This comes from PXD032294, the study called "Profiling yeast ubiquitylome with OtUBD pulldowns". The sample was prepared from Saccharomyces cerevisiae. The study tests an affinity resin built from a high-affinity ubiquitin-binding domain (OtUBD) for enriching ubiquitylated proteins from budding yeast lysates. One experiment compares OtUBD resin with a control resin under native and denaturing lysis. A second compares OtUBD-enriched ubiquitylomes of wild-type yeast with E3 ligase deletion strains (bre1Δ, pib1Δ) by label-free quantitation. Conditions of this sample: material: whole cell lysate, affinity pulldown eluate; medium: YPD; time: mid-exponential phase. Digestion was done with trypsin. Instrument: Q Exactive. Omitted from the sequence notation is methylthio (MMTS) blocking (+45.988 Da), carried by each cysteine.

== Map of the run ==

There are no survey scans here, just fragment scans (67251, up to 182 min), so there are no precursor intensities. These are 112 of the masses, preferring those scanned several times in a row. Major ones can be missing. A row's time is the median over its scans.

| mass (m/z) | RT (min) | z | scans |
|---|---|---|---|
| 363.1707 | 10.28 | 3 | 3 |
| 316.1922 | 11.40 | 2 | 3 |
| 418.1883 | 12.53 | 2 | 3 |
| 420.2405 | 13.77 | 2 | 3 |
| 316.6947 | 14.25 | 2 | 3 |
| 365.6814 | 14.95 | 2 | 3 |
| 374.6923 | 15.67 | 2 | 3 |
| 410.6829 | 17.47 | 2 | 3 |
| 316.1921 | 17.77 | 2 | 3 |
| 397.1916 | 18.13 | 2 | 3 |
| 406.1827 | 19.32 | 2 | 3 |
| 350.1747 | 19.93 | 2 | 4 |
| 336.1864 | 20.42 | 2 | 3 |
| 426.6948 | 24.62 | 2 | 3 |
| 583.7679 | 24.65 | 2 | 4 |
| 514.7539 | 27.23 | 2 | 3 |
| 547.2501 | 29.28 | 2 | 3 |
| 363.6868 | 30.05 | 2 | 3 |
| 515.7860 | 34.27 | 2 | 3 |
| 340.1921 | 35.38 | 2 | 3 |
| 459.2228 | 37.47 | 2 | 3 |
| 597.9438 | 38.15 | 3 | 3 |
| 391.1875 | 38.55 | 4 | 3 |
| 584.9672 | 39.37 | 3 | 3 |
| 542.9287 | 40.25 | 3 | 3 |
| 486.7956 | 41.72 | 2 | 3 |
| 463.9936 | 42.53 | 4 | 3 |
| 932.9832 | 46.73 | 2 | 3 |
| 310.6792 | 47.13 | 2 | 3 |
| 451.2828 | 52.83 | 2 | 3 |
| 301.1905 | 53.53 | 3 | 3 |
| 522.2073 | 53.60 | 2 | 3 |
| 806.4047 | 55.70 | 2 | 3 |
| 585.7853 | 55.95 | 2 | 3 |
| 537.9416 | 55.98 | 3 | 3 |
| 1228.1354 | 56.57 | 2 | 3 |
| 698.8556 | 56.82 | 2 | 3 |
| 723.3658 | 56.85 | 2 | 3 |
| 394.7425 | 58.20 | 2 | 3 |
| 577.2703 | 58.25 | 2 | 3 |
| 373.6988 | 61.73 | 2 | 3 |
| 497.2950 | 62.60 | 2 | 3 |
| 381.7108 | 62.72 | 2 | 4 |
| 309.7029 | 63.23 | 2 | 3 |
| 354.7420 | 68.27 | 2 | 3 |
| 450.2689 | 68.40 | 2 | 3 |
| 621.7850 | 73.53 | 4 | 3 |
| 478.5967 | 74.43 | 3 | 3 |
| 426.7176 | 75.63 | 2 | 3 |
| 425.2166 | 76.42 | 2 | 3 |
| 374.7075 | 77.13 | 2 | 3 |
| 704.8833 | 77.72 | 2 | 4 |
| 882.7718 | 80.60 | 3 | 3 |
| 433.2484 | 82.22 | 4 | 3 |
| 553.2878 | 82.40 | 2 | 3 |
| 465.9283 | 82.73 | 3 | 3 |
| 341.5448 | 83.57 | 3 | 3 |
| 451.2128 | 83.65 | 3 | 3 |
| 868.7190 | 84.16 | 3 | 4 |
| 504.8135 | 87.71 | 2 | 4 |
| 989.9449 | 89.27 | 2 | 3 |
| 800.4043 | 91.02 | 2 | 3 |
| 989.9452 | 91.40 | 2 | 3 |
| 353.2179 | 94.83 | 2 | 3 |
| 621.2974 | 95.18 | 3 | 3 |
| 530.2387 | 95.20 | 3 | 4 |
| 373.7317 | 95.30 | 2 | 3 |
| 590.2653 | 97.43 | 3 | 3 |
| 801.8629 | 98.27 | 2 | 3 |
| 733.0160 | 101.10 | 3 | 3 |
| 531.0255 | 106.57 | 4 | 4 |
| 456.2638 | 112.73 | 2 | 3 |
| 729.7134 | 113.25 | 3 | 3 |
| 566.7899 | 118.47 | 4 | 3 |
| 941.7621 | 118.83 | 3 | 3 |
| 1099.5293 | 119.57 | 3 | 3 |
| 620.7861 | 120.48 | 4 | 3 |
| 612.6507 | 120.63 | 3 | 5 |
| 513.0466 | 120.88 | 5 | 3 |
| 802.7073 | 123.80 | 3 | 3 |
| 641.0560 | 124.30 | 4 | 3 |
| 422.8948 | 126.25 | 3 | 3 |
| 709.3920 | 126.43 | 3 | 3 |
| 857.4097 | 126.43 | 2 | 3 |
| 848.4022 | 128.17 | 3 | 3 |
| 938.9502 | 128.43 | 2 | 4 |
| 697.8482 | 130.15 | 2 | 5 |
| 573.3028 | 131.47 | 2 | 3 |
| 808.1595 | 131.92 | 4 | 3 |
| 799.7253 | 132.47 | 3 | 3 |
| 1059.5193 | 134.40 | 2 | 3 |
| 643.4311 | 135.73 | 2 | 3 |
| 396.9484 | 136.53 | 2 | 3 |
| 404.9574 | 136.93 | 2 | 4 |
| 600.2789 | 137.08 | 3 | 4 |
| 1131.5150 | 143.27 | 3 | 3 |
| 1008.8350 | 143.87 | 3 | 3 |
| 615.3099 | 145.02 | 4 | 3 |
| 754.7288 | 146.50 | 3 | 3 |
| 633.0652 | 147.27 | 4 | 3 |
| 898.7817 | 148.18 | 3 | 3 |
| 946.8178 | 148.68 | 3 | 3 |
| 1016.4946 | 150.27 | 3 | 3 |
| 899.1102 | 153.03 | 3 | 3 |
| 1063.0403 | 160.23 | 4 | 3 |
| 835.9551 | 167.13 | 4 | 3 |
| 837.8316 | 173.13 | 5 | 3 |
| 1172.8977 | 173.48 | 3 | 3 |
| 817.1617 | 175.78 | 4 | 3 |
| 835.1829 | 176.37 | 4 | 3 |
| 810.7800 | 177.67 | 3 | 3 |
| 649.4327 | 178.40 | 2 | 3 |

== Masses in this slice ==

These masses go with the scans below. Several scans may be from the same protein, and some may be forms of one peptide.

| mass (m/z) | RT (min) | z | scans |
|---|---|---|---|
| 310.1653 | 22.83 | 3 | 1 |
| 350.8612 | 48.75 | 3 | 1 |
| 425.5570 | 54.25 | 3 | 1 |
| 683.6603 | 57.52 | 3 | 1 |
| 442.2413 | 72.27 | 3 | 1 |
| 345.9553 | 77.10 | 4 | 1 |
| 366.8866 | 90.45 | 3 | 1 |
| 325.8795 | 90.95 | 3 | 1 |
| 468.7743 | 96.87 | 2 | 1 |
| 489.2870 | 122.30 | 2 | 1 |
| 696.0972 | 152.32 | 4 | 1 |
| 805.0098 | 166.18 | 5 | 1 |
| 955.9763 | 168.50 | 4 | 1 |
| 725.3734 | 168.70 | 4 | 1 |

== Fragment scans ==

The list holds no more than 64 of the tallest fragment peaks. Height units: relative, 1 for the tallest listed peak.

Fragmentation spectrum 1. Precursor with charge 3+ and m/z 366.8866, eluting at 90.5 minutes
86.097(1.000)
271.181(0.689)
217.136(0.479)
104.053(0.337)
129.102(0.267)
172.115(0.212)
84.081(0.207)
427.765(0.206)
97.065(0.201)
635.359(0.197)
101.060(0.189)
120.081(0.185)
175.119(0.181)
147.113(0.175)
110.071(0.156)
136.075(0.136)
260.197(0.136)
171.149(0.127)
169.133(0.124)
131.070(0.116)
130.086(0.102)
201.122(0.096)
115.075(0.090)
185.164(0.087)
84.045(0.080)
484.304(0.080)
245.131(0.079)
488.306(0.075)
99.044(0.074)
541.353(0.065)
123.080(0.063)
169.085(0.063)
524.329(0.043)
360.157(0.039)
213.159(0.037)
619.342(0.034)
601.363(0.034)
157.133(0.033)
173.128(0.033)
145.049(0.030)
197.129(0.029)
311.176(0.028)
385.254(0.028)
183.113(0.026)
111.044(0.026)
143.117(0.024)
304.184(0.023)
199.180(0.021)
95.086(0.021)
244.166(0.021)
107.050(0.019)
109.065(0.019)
Assignment: MIVVDPLRR
How sure: strong, 95%
Protein: Serine/threonine-protein kinase KIN2 (KIN2, P13186)
Peak identities:
86.10 immonium L/I
104.05 immonium M
175.12 y1+
185.16 int(IV-CO)
213.16 int(IV)
217.14 a2+
245.13 b2+
271.18 y4++
427.77 y7++
484.30 y8++
524.33 y4-NH3+
541.35 y4+

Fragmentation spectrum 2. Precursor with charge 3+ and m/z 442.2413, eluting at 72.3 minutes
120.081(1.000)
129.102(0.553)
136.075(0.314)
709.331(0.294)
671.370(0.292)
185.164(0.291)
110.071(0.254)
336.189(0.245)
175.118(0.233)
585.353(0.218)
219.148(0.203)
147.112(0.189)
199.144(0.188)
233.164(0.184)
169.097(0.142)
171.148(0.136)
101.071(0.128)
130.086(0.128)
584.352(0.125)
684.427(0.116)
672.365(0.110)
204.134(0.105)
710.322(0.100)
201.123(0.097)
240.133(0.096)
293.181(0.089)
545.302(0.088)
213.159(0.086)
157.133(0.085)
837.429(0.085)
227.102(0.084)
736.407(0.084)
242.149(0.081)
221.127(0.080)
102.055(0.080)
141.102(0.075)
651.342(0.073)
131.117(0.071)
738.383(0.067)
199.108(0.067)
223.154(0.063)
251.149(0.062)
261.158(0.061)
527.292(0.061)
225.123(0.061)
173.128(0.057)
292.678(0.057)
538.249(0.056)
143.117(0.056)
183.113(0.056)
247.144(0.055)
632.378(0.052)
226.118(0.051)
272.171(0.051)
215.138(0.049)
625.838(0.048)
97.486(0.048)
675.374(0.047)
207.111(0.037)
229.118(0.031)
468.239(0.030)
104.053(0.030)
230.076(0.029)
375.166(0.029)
Assignment: VFLQKPYNMGK
How sure: very strong, 99%
Protein: RNA polymerase-associated protein RTF1 (RTF1, P53064)
Peak identities:
101.07 immonium Q
104.05 immonium M
120.08 immonium F
129.10 y1-H2O+
130.09 y1-NH3+
136.08 immonium Y
147.11 y1+
204.13 y2+
219.15 a2+
247.14 b2+
375.17 int(PYN)
709.33 y6+
837.43 y7+

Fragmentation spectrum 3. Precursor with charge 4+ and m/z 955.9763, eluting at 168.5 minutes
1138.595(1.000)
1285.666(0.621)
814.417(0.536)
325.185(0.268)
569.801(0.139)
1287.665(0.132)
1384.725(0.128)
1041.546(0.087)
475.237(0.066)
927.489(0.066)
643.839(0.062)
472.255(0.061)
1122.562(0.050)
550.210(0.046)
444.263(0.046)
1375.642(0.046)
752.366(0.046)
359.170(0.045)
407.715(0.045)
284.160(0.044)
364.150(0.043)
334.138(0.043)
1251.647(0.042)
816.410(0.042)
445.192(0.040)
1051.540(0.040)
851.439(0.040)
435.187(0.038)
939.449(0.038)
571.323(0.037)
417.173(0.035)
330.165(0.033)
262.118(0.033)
Assignment: LDTDFAYLYSDLDKGFTPINFVFPNLPLEHYR
How sure: strong, 90%
Protein: Lanosterol 14-alpha demethylase CYP51 (ERG11, P10614)
Peak identities:
262.12 int(NF)
325.19 int(PIN)
330.17 b3+
334.14 int(DFA)
359.17 int(FPN)
364.15 int(TDF)
407.72 y6++
435.19 int(TDFA)
445.19 b4+
472.26 int(PINF)
475.24 y3+
569.80 y9++
571.32 int(PINFV)
814.42 y6+
927.49 y7+
939.45 b8+
1041.55 y8+
1138.60 y9+
1285.67 y10+
1384.73 y11+

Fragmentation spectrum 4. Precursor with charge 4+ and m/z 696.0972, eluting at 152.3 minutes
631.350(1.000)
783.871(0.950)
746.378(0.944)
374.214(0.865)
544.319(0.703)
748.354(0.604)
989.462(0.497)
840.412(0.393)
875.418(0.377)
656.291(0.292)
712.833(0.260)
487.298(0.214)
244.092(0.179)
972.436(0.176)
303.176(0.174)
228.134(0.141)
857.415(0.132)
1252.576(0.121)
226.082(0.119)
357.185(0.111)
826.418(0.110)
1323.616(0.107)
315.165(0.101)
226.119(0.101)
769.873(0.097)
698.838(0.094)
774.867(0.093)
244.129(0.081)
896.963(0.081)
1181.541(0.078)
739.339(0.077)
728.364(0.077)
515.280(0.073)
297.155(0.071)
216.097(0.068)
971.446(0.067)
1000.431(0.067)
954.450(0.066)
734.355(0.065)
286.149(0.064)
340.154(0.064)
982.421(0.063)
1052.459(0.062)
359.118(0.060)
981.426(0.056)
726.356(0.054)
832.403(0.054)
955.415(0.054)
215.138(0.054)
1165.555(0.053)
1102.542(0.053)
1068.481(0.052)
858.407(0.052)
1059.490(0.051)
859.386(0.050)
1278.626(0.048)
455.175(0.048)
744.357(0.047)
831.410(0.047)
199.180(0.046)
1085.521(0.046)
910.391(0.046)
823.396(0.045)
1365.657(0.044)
Assignment: DKASLNDDSLHDLAALLNEDSGIAQR
How sure: very strong, 99%
Protein: Nucleolar protein 56 (NOP56, Q12460)
Peak identities:
216.10 int(NE-CO)
226.08 int(NE-H2O)
226.12 b2-H2O+
228.13 int(LN)
244.09 int(NE)
244.13 b2+
286.15 y2-NH3+
297.16 b3-H2O+
303.18 y2+
315.17 b3+
357.19 y3-NH3+
359.12 int(NED)
374.21 y3+
487.30 y4+
515.28 b5+
544.32 y5+
631.35 y6+
656.29 b12++
712.83 b13++
728.36 y7-H2O+
744.36 b7+
746.38 y7+
748.35 b14++
774.87 b15-H2O++
783.87 b15++
831.41 b16-H2O++
840.41 b16++
857.42 y8-H2O+
875.42 y8+
896.96 b17++
971.45 y9-H2O+
972.44 y9-NH3+
989.46 y9+
1059.49 b10+
1085.52 y10-NH3+
1102.54 y10+

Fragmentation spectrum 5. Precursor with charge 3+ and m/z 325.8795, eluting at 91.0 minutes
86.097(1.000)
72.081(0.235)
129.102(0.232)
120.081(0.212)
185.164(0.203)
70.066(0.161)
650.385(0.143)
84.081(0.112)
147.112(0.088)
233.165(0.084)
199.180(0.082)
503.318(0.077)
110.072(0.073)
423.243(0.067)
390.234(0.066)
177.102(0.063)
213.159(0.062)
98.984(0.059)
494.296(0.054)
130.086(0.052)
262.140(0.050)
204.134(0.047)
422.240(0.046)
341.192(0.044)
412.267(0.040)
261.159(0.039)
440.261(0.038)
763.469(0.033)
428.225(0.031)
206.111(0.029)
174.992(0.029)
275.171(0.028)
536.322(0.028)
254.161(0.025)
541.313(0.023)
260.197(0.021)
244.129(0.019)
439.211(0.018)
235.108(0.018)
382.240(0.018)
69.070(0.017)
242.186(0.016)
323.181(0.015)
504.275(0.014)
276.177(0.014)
Assignment: LVLFIKDK
How sure: very strong, 99%
Protein: Nucleolar protein 56 (NOP56, Q12460)
Peak identities:
72.08 immonium V
84.08 immonium K-NH3
86.10 immonium L/I
120.08 immonium F
129.10 y1-H2O+
130.09 y1-NH3+
147.11 y1+
185.16 a2+
213.16 b2+
233.17 int(LF-CO)
242.19 int(IK)
244.13 y2-H2O+
261.16 int(LF)
262.14 y2+
382.24 y6++
390.23 y3+
503.32 y4+
650.39 y5+
763.47 y6+

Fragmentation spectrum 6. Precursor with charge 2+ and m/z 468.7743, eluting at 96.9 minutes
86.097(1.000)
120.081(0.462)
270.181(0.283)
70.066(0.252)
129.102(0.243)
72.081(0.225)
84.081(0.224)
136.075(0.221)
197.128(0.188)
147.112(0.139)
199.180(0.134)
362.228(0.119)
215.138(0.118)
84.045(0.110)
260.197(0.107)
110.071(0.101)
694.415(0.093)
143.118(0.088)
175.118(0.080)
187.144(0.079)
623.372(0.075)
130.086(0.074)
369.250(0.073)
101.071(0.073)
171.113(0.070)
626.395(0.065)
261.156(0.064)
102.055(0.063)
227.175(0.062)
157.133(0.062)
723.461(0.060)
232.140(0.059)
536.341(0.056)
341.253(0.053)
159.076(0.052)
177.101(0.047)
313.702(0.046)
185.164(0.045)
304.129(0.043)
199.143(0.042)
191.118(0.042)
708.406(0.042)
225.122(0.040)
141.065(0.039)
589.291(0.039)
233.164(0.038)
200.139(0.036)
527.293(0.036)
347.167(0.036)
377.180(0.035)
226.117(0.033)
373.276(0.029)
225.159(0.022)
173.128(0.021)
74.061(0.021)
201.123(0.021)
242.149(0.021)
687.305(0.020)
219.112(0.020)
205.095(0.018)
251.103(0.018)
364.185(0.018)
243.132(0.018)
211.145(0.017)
Assignment: ELASYILK
How sure: very strong, 99%
Protein: Serine/threonine-protein kinase KIN2 (KIN2, P13186)
Peak identities:
84.05 immonium E-H2O
84.08 immonium K-NH3
86.10 immonium L/I
102.06 a1+
129.10 y1-H2O+
130.09 y1-NH3+
136.08 immonium Y
147.11 y1+
215.14 a2+
225.12 b2-H2O+
243.13 b2+
260.20 y2+
364.19 int(SYI)
373.28 y3+
536.34 y4+
623.37 y5+
694.42 y6+

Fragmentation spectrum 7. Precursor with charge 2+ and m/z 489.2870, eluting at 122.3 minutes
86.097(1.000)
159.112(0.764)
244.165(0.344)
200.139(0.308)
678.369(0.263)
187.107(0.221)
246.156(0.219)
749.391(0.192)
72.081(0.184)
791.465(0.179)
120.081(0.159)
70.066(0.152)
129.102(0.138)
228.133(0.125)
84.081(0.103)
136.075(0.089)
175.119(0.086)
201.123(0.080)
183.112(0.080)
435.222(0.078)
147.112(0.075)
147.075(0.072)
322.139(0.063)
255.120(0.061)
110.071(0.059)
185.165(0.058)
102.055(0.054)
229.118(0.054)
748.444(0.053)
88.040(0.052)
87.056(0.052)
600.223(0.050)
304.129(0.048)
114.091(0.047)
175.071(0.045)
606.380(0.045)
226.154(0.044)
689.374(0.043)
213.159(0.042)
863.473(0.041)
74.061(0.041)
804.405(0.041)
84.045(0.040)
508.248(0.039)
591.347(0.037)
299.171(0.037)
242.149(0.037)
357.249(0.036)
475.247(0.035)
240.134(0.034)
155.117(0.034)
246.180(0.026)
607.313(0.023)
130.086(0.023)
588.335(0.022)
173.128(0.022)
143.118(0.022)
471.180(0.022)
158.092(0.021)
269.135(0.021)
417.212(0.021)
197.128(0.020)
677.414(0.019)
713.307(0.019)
Assignment: SVISSFLPK
How sure: very strong, 99%
Protein: Magnesium transporter ALR1 (ALR1, Q08269) (or a close relative)
Peak identities:
70.07 immonium P
72.08 immonium V
84.08 immonium K-NH3
86.10 immonium L/I
120.08 immonium F
129.10 y1-H2O+
130.09 y1-NH3+
147.08 int(SS-CO)
147.11 y1+
159.11 a2+
173.13 int(IS-CO)
175.07 int(SS)
183.11 int(IS-H2O)
185.17 int(VI-CO)
187.11 b2+
201.12 int(IS)
213.16 int(VI)
226.15 y2-H2O+
244.17 y2+
304.13 int(SSF-H2O)
322.14 int(SSF)
357.25 y3+
435.22 int(ISSF)
591.35 y5+
791.47 y7+

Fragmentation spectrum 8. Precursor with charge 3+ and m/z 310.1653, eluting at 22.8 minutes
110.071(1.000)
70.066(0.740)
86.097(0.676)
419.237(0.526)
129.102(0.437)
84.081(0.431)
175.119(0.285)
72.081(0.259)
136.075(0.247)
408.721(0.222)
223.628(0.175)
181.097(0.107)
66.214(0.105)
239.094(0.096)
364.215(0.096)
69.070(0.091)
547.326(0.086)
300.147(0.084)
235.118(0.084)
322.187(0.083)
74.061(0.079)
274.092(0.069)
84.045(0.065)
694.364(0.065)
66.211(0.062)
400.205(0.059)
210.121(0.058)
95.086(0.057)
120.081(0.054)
Assignment: HPM(ox)KPFR
How sure: very strong, 99%
Protein: Probable histone deacetylase HOS2 (HOS2, P53096)
Peak identities:
70.07 immonium P
84.08 immonium K-NH3
110.07 immonium H
120.08 immonium F
175.12 y1+
210.12 y3++
235.12 b2+
322.19 y2+
419.24 y3+
547.33 y4+
694.36 y5+

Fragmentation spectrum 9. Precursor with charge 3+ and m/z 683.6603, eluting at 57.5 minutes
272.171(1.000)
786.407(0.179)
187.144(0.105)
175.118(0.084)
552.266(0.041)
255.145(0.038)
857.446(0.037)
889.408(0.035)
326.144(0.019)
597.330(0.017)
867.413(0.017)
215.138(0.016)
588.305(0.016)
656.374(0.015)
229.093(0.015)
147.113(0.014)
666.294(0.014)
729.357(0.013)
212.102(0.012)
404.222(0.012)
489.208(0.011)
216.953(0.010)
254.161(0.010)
Assignment: NNSSTTVPNNYAPTTSQPR
How sure: strong, 90%
Protein: Magnesium transporter ALR1 (ALR1, Q08269)
Peak identities:
175.12 y1+
212.10 int(PN)
229.09 b2+
254.16 y2-H2O+
255.15 y2-NH3+
272.17 y2+
326.14 int(PNN)
489.21 int(PNNY)
588.31 y5+
786.41 y7+
857.45 y8+
867.41 y16++

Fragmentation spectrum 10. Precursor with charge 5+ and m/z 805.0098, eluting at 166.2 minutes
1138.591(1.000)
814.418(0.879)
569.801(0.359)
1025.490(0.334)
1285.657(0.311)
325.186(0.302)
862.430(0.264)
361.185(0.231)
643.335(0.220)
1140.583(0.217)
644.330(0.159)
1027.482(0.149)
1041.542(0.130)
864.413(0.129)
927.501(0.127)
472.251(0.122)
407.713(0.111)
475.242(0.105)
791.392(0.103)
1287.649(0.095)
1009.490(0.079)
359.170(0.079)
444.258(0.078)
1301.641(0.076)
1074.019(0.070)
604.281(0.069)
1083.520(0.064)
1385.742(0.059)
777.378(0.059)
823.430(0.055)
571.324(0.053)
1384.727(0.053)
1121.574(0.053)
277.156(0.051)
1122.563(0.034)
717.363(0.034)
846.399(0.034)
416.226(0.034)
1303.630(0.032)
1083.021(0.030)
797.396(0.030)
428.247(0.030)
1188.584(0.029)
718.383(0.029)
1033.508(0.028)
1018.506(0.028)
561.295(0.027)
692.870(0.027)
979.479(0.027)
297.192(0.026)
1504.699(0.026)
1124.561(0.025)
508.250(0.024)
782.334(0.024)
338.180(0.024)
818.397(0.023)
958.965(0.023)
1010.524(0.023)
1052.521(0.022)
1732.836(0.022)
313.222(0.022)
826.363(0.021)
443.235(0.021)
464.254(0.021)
Assignment: AKLDTDFAYLYSDLDKGFTPINFVFPNLPLEHYR as its M+1 isotope
How sure: very strong, 98%
Protein: Lanosterol 14-alpha demethylase CYP51 (ERG11, P10614)
Peak identities:
277.16 int(YL)
313.22 b3+
325.19 int(PIN)
338.18 y2+
359.17 int(FPN)
361.19 int(NFV)
407.71 y6++
428.25 b4+
464.25 y7++
472.25 int(PINF)
475.24 y3+
508.25 int(NFVF)
561.30 y9-NH3++
571.32 int(PINFV)
604.28 y4+
643.34 y10++
644.33 b6+
692.87 y11++
717.36 y5+
791.39 b7+
797.40 y6-NH3+
814.42 y6+
823.43 y13++
862.43 b8+
927.50 y7+
958.97 b17++
1025.49 b9+
1041.54 y8+
1074.02 b19-H2O++
1083.02 b19++
1083.52 b19++ 13C
1121.57 y9-NH3+
1285.66 y10+
1301.64 b11+
1384.73 y11+
1385.74 y11+ 13C

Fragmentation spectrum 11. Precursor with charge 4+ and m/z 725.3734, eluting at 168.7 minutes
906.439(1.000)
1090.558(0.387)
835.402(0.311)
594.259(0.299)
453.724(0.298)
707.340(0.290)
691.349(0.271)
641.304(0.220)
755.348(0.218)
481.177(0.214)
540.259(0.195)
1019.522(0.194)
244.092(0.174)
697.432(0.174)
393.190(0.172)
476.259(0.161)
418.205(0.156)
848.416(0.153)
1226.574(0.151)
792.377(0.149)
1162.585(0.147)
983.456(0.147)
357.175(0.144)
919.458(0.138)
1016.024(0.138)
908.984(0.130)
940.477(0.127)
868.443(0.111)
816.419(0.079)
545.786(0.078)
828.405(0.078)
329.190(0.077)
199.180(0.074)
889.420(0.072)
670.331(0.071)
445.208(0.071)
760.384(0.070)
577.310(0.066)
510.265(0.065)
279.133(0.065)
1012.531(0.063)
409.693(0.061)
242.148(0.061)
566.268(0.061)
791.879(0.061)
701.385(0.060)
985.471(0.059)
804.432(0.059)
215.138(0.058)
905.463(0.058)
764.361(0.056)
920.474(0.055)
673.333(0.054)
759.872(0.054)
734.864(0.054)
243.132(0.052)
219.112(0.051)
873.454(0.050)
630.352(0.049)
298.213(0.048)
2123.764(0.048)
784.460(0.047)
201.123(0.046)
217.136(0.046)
Assignment: NDNHIIQAIALLDQLDKDINTFAM(ox)R
How sure: very strong, 99%
Protein: Nucleolar protein 56 (NOP56, Q12460)
Peak identities:
219.11 int(FA)
242.15 int(IQ)
244.09 int(DQ)
298.21 int(IAL)
329.19 y3-CH4SO+
357.18 int(LDQ)
393.19 y3+
409.69 b7-NH3++
418.21 b7++
445.21 b8-NH3++
453.72 b8++
476.26 y4-CH4SO+
481.18 b4+
510.27 b9++
540.26 y4+
545.79 b10++
566.27 a5+
577.31 y5-CH4SO+
594.26 b5+
641.30 y5+
670.33 y11++
691.35 y6-CH4SO+
707.34 b6+
755.35 y6+
791.88 y13++
804.43 y7-CH4SO+
816.42 y14-CH4SO++
835.40 b7+
848.42 y14++
889.42 b8-NH3+
906.44 b8+
919.46 y8-CH4SO+
940.48 y16++
983.46 y8+
1016.02 b18++
1019.52 b9+
1090.56 b10+
1162.59 y10-CH4SO+
1226.57 y10+

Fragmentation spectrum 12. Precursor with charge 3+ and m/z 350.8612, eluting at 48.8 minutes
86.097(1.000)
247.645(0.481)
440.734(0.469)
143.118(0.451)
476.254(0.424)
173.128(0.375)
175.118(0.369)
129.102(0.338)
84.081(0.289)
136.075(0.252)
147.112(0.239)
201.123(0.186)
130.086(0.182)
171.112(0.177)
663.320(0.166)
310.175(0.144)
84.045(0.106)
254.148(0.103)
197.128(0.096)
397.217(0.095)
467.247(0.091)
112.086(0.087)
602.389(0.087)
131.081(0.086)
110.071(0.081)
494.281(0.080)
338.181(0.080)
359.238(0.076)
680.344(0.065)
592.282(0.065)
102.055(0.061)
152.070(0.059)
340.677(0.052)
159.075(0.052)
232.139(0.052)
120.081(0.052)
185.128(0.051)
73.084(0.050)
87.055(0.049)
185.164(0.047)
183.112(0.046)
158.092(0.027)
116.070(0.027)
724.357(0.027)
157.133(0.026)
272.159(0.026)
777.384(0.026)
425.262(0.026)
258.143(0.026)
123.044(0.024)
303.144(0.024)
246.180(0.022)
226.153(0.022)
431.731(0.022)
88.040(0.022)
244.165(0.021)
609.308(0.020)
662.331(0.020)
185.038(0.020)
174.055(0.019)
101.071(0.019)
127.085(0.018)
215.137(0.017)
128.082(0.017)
Assignment: VASLADYRR
How sure: very strong, 99%
Protein: Nucleolar protein 56 (NOP56, Q12460)
Peak identities:
86.10 immonium L/I
88.04 immonium D
112.09 immonium R-NH3
131.08 int(AS-CO)
136.08 immonium Y
143.12 a2+
157.13 int(LA-CO)
158.09 y1-NH3+
159.08 int(AS)
171.11 b2+
173.13 int(SL-CO)
175.12 y1+
183.11 int(SL-H2O)
185.13 int(LA)
201.12 int(SL)
247.65 y3++
254.15 int(ASL-H2O)
258.14 b3+
272.16 int(ASL)
340.68 y5++
397.22 y6++
431.73 y7-H2O++
440.73 y7++
467.25 y8-H2O++
476.25 y8++
494.28 y3+
592.28 y4-NH3+
609.31 y4+
662.33 y5-H2O+
663.32 y5-NH3+
680.34 y5+

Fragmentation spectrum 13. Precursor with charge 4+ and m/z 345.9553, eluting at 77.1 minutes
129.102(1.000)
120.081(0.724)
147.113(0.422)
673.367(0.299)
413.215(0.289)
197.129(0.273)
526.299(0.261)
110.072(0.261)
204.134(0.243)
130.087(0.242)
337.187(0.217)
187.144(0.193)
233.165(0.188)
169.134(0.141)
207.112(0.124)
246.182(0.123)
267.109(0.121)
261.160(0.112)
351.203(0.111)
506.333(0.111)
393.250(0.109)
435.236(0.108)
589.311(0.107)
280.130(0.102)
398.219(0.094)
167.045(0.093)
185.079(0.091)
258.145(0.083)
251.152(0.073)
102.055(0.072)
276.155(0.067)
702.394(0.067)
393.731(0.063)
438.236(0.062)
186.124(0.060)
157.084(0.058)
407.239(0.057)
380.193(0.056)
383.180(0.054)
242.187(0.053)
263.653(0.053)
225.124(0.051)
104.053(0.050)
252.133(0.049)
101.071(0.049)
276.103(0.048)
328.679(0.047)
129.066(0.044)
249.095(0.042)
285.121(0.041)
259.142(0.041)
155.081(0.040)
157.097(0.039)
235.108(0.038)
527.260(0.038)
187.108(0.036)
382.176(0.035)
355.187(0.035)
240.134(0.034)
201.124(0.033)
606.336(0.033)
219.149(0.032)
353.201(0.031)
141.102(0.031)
Assignment: IKPSLHPGISFGK
How sure: very strong, 99%
Protein: Magnesium transporter ALR1 (ALR1, Q08269)
Peak identities:
110.07 immonium H
120.08 immonium F
129.10 y1-H2O+
130.09 y1-NH3+
147.11 y1+
186.12 y2-H2O+
187.11 y2-NH3+
204.13 y2+
240.13 int(GIS-H2O)
242.19 b2+
258.15 int(GIS)
351.20 y3+
353.20 y7++
407.24 b8-NH3++
413.22 y8-NH3++
435.24 int(PSLH)
438.24 y4+
589.31 int(PSLHPG)

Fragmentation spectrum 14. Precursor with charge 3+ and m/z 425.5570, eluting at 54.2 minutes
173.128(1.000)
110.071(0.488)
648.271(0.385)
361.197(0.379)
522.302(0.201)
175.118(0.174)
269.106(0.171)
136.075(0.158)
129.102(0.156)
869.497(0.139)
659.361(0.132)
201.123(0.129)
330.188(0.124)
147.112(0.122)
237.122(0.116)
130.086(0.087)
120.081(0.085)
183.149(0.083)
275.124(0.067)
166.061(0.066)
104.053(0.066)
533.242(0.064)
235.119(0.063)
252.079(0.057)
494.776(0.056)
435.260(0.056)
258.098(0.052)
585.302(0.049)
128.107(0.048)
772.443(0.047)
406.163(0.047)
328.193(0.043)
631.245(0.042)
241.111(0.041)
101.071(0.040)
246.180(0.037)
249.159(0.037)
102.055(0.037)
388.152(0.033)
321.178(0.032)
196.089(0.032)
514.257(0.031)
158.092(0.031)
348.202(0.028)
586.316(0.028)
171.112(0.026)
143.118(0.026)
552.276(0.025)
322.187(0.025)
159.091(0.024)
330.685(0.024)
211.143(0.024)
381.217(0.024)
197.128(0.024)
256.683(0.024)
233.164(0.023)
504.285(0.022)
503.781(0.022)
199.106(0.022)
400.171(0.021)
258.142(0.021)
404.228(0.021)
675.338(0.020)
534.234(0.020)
Assignment: MHHPLHSLFR
How sure: very strong, 99%
Protein: Lanosterol 14-alpha demethylase CYP51 (ERG11, P10614)
Peak identities:
104.05 immonium M
110.07 immonium H
120.08 immonium F
158.09 y1-NH3+
175.12 y1+
241.11 a2+
269.11 b2+
321.18 y5-H2O++
322.19 y2+
330.19 y5++
348.20 int(HPL)
388.15 b3-H2O+
406.16 b3+
494.78 y8-H2O++
503.78 y8++
504.29 y8++ 13C
522.30 y4+
659.36 y5+
772.44 y6+
869.50 y7+

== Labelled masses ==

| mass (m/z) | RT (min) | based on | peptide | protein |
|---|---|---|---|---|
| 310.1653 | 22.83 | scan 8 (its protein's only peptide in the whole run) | HPM(ox)KPFR | HOS2 (rests on one peptide) |
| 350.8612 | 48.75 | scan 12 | VASLADYRR | NOP56 |
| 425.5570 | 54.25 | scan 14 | MHHPLHSLFR | ERG11 |
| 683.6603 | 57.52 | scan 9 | NNSSTTVPNNYAPTTSQPR | ALR1 |
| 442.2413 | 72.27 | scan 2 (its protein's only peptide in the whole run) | VFLQKPYNMGK | RTF1 (rests on one peptide) |
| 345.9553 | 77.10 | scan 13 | IKPSLHPGISFGK | ALR1 |
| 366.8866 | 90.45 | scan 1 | MIVVDPLRR | KIN2 |
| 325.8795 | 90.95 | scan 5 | LVLFIKDK | NOP56 |
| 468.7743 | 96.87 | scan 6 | ELASYILK | KIN2 |
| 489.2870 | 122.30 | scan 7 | SVISSFLPK | ALR1 (or a close relative) |
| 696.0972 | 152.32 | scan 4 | DKASLNDDSLHDLAALLNEDSGIAQR | NOP56 |
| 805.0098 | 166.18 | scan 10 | AKLDTDFAYLYSDLDKGFTPINFVFPNLPLEHYR as its M+1 isotope | ERG11 |
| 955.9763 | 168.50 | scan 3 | LDTDFAYLYSDLDKGFTPINFVFPNLPLEHYR | ERG11 |
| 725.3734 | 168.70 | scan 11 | NDNHIIQAIALLDQLDKDINTFAM(ox)R | NOP56 |

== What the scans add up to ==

- Scans 1 and 6: 2 peptides of Serine/threonine-protein kinase KIN2 (KIN2, P13186). These scans cover residues 357-365 and 1136-1143 of its 1147 residues.
- Scans 3, 10 and 14: 3 peptides of Lanosterol 14-alpha demethylase CYP51 (ERG11, P10614). These scans cover residues 219-252 and 376-385 of its 530 residues.
- Scans 4, 5, 11 and 12: 4 peptides of Nucleolar protein 56 (NOP56, Q12460). These scans cover residues 170-194, 219-250 and 278-286 of its 504 residues.
- Scans 7, 9 and 13: 3 peptides of Magnesium transporter ALR1 (ALR1, Q08269). These scans cover residues 374-386, 668-686 and 817-825 of its 859 residues. 1 of the peptides could also come from a close relative.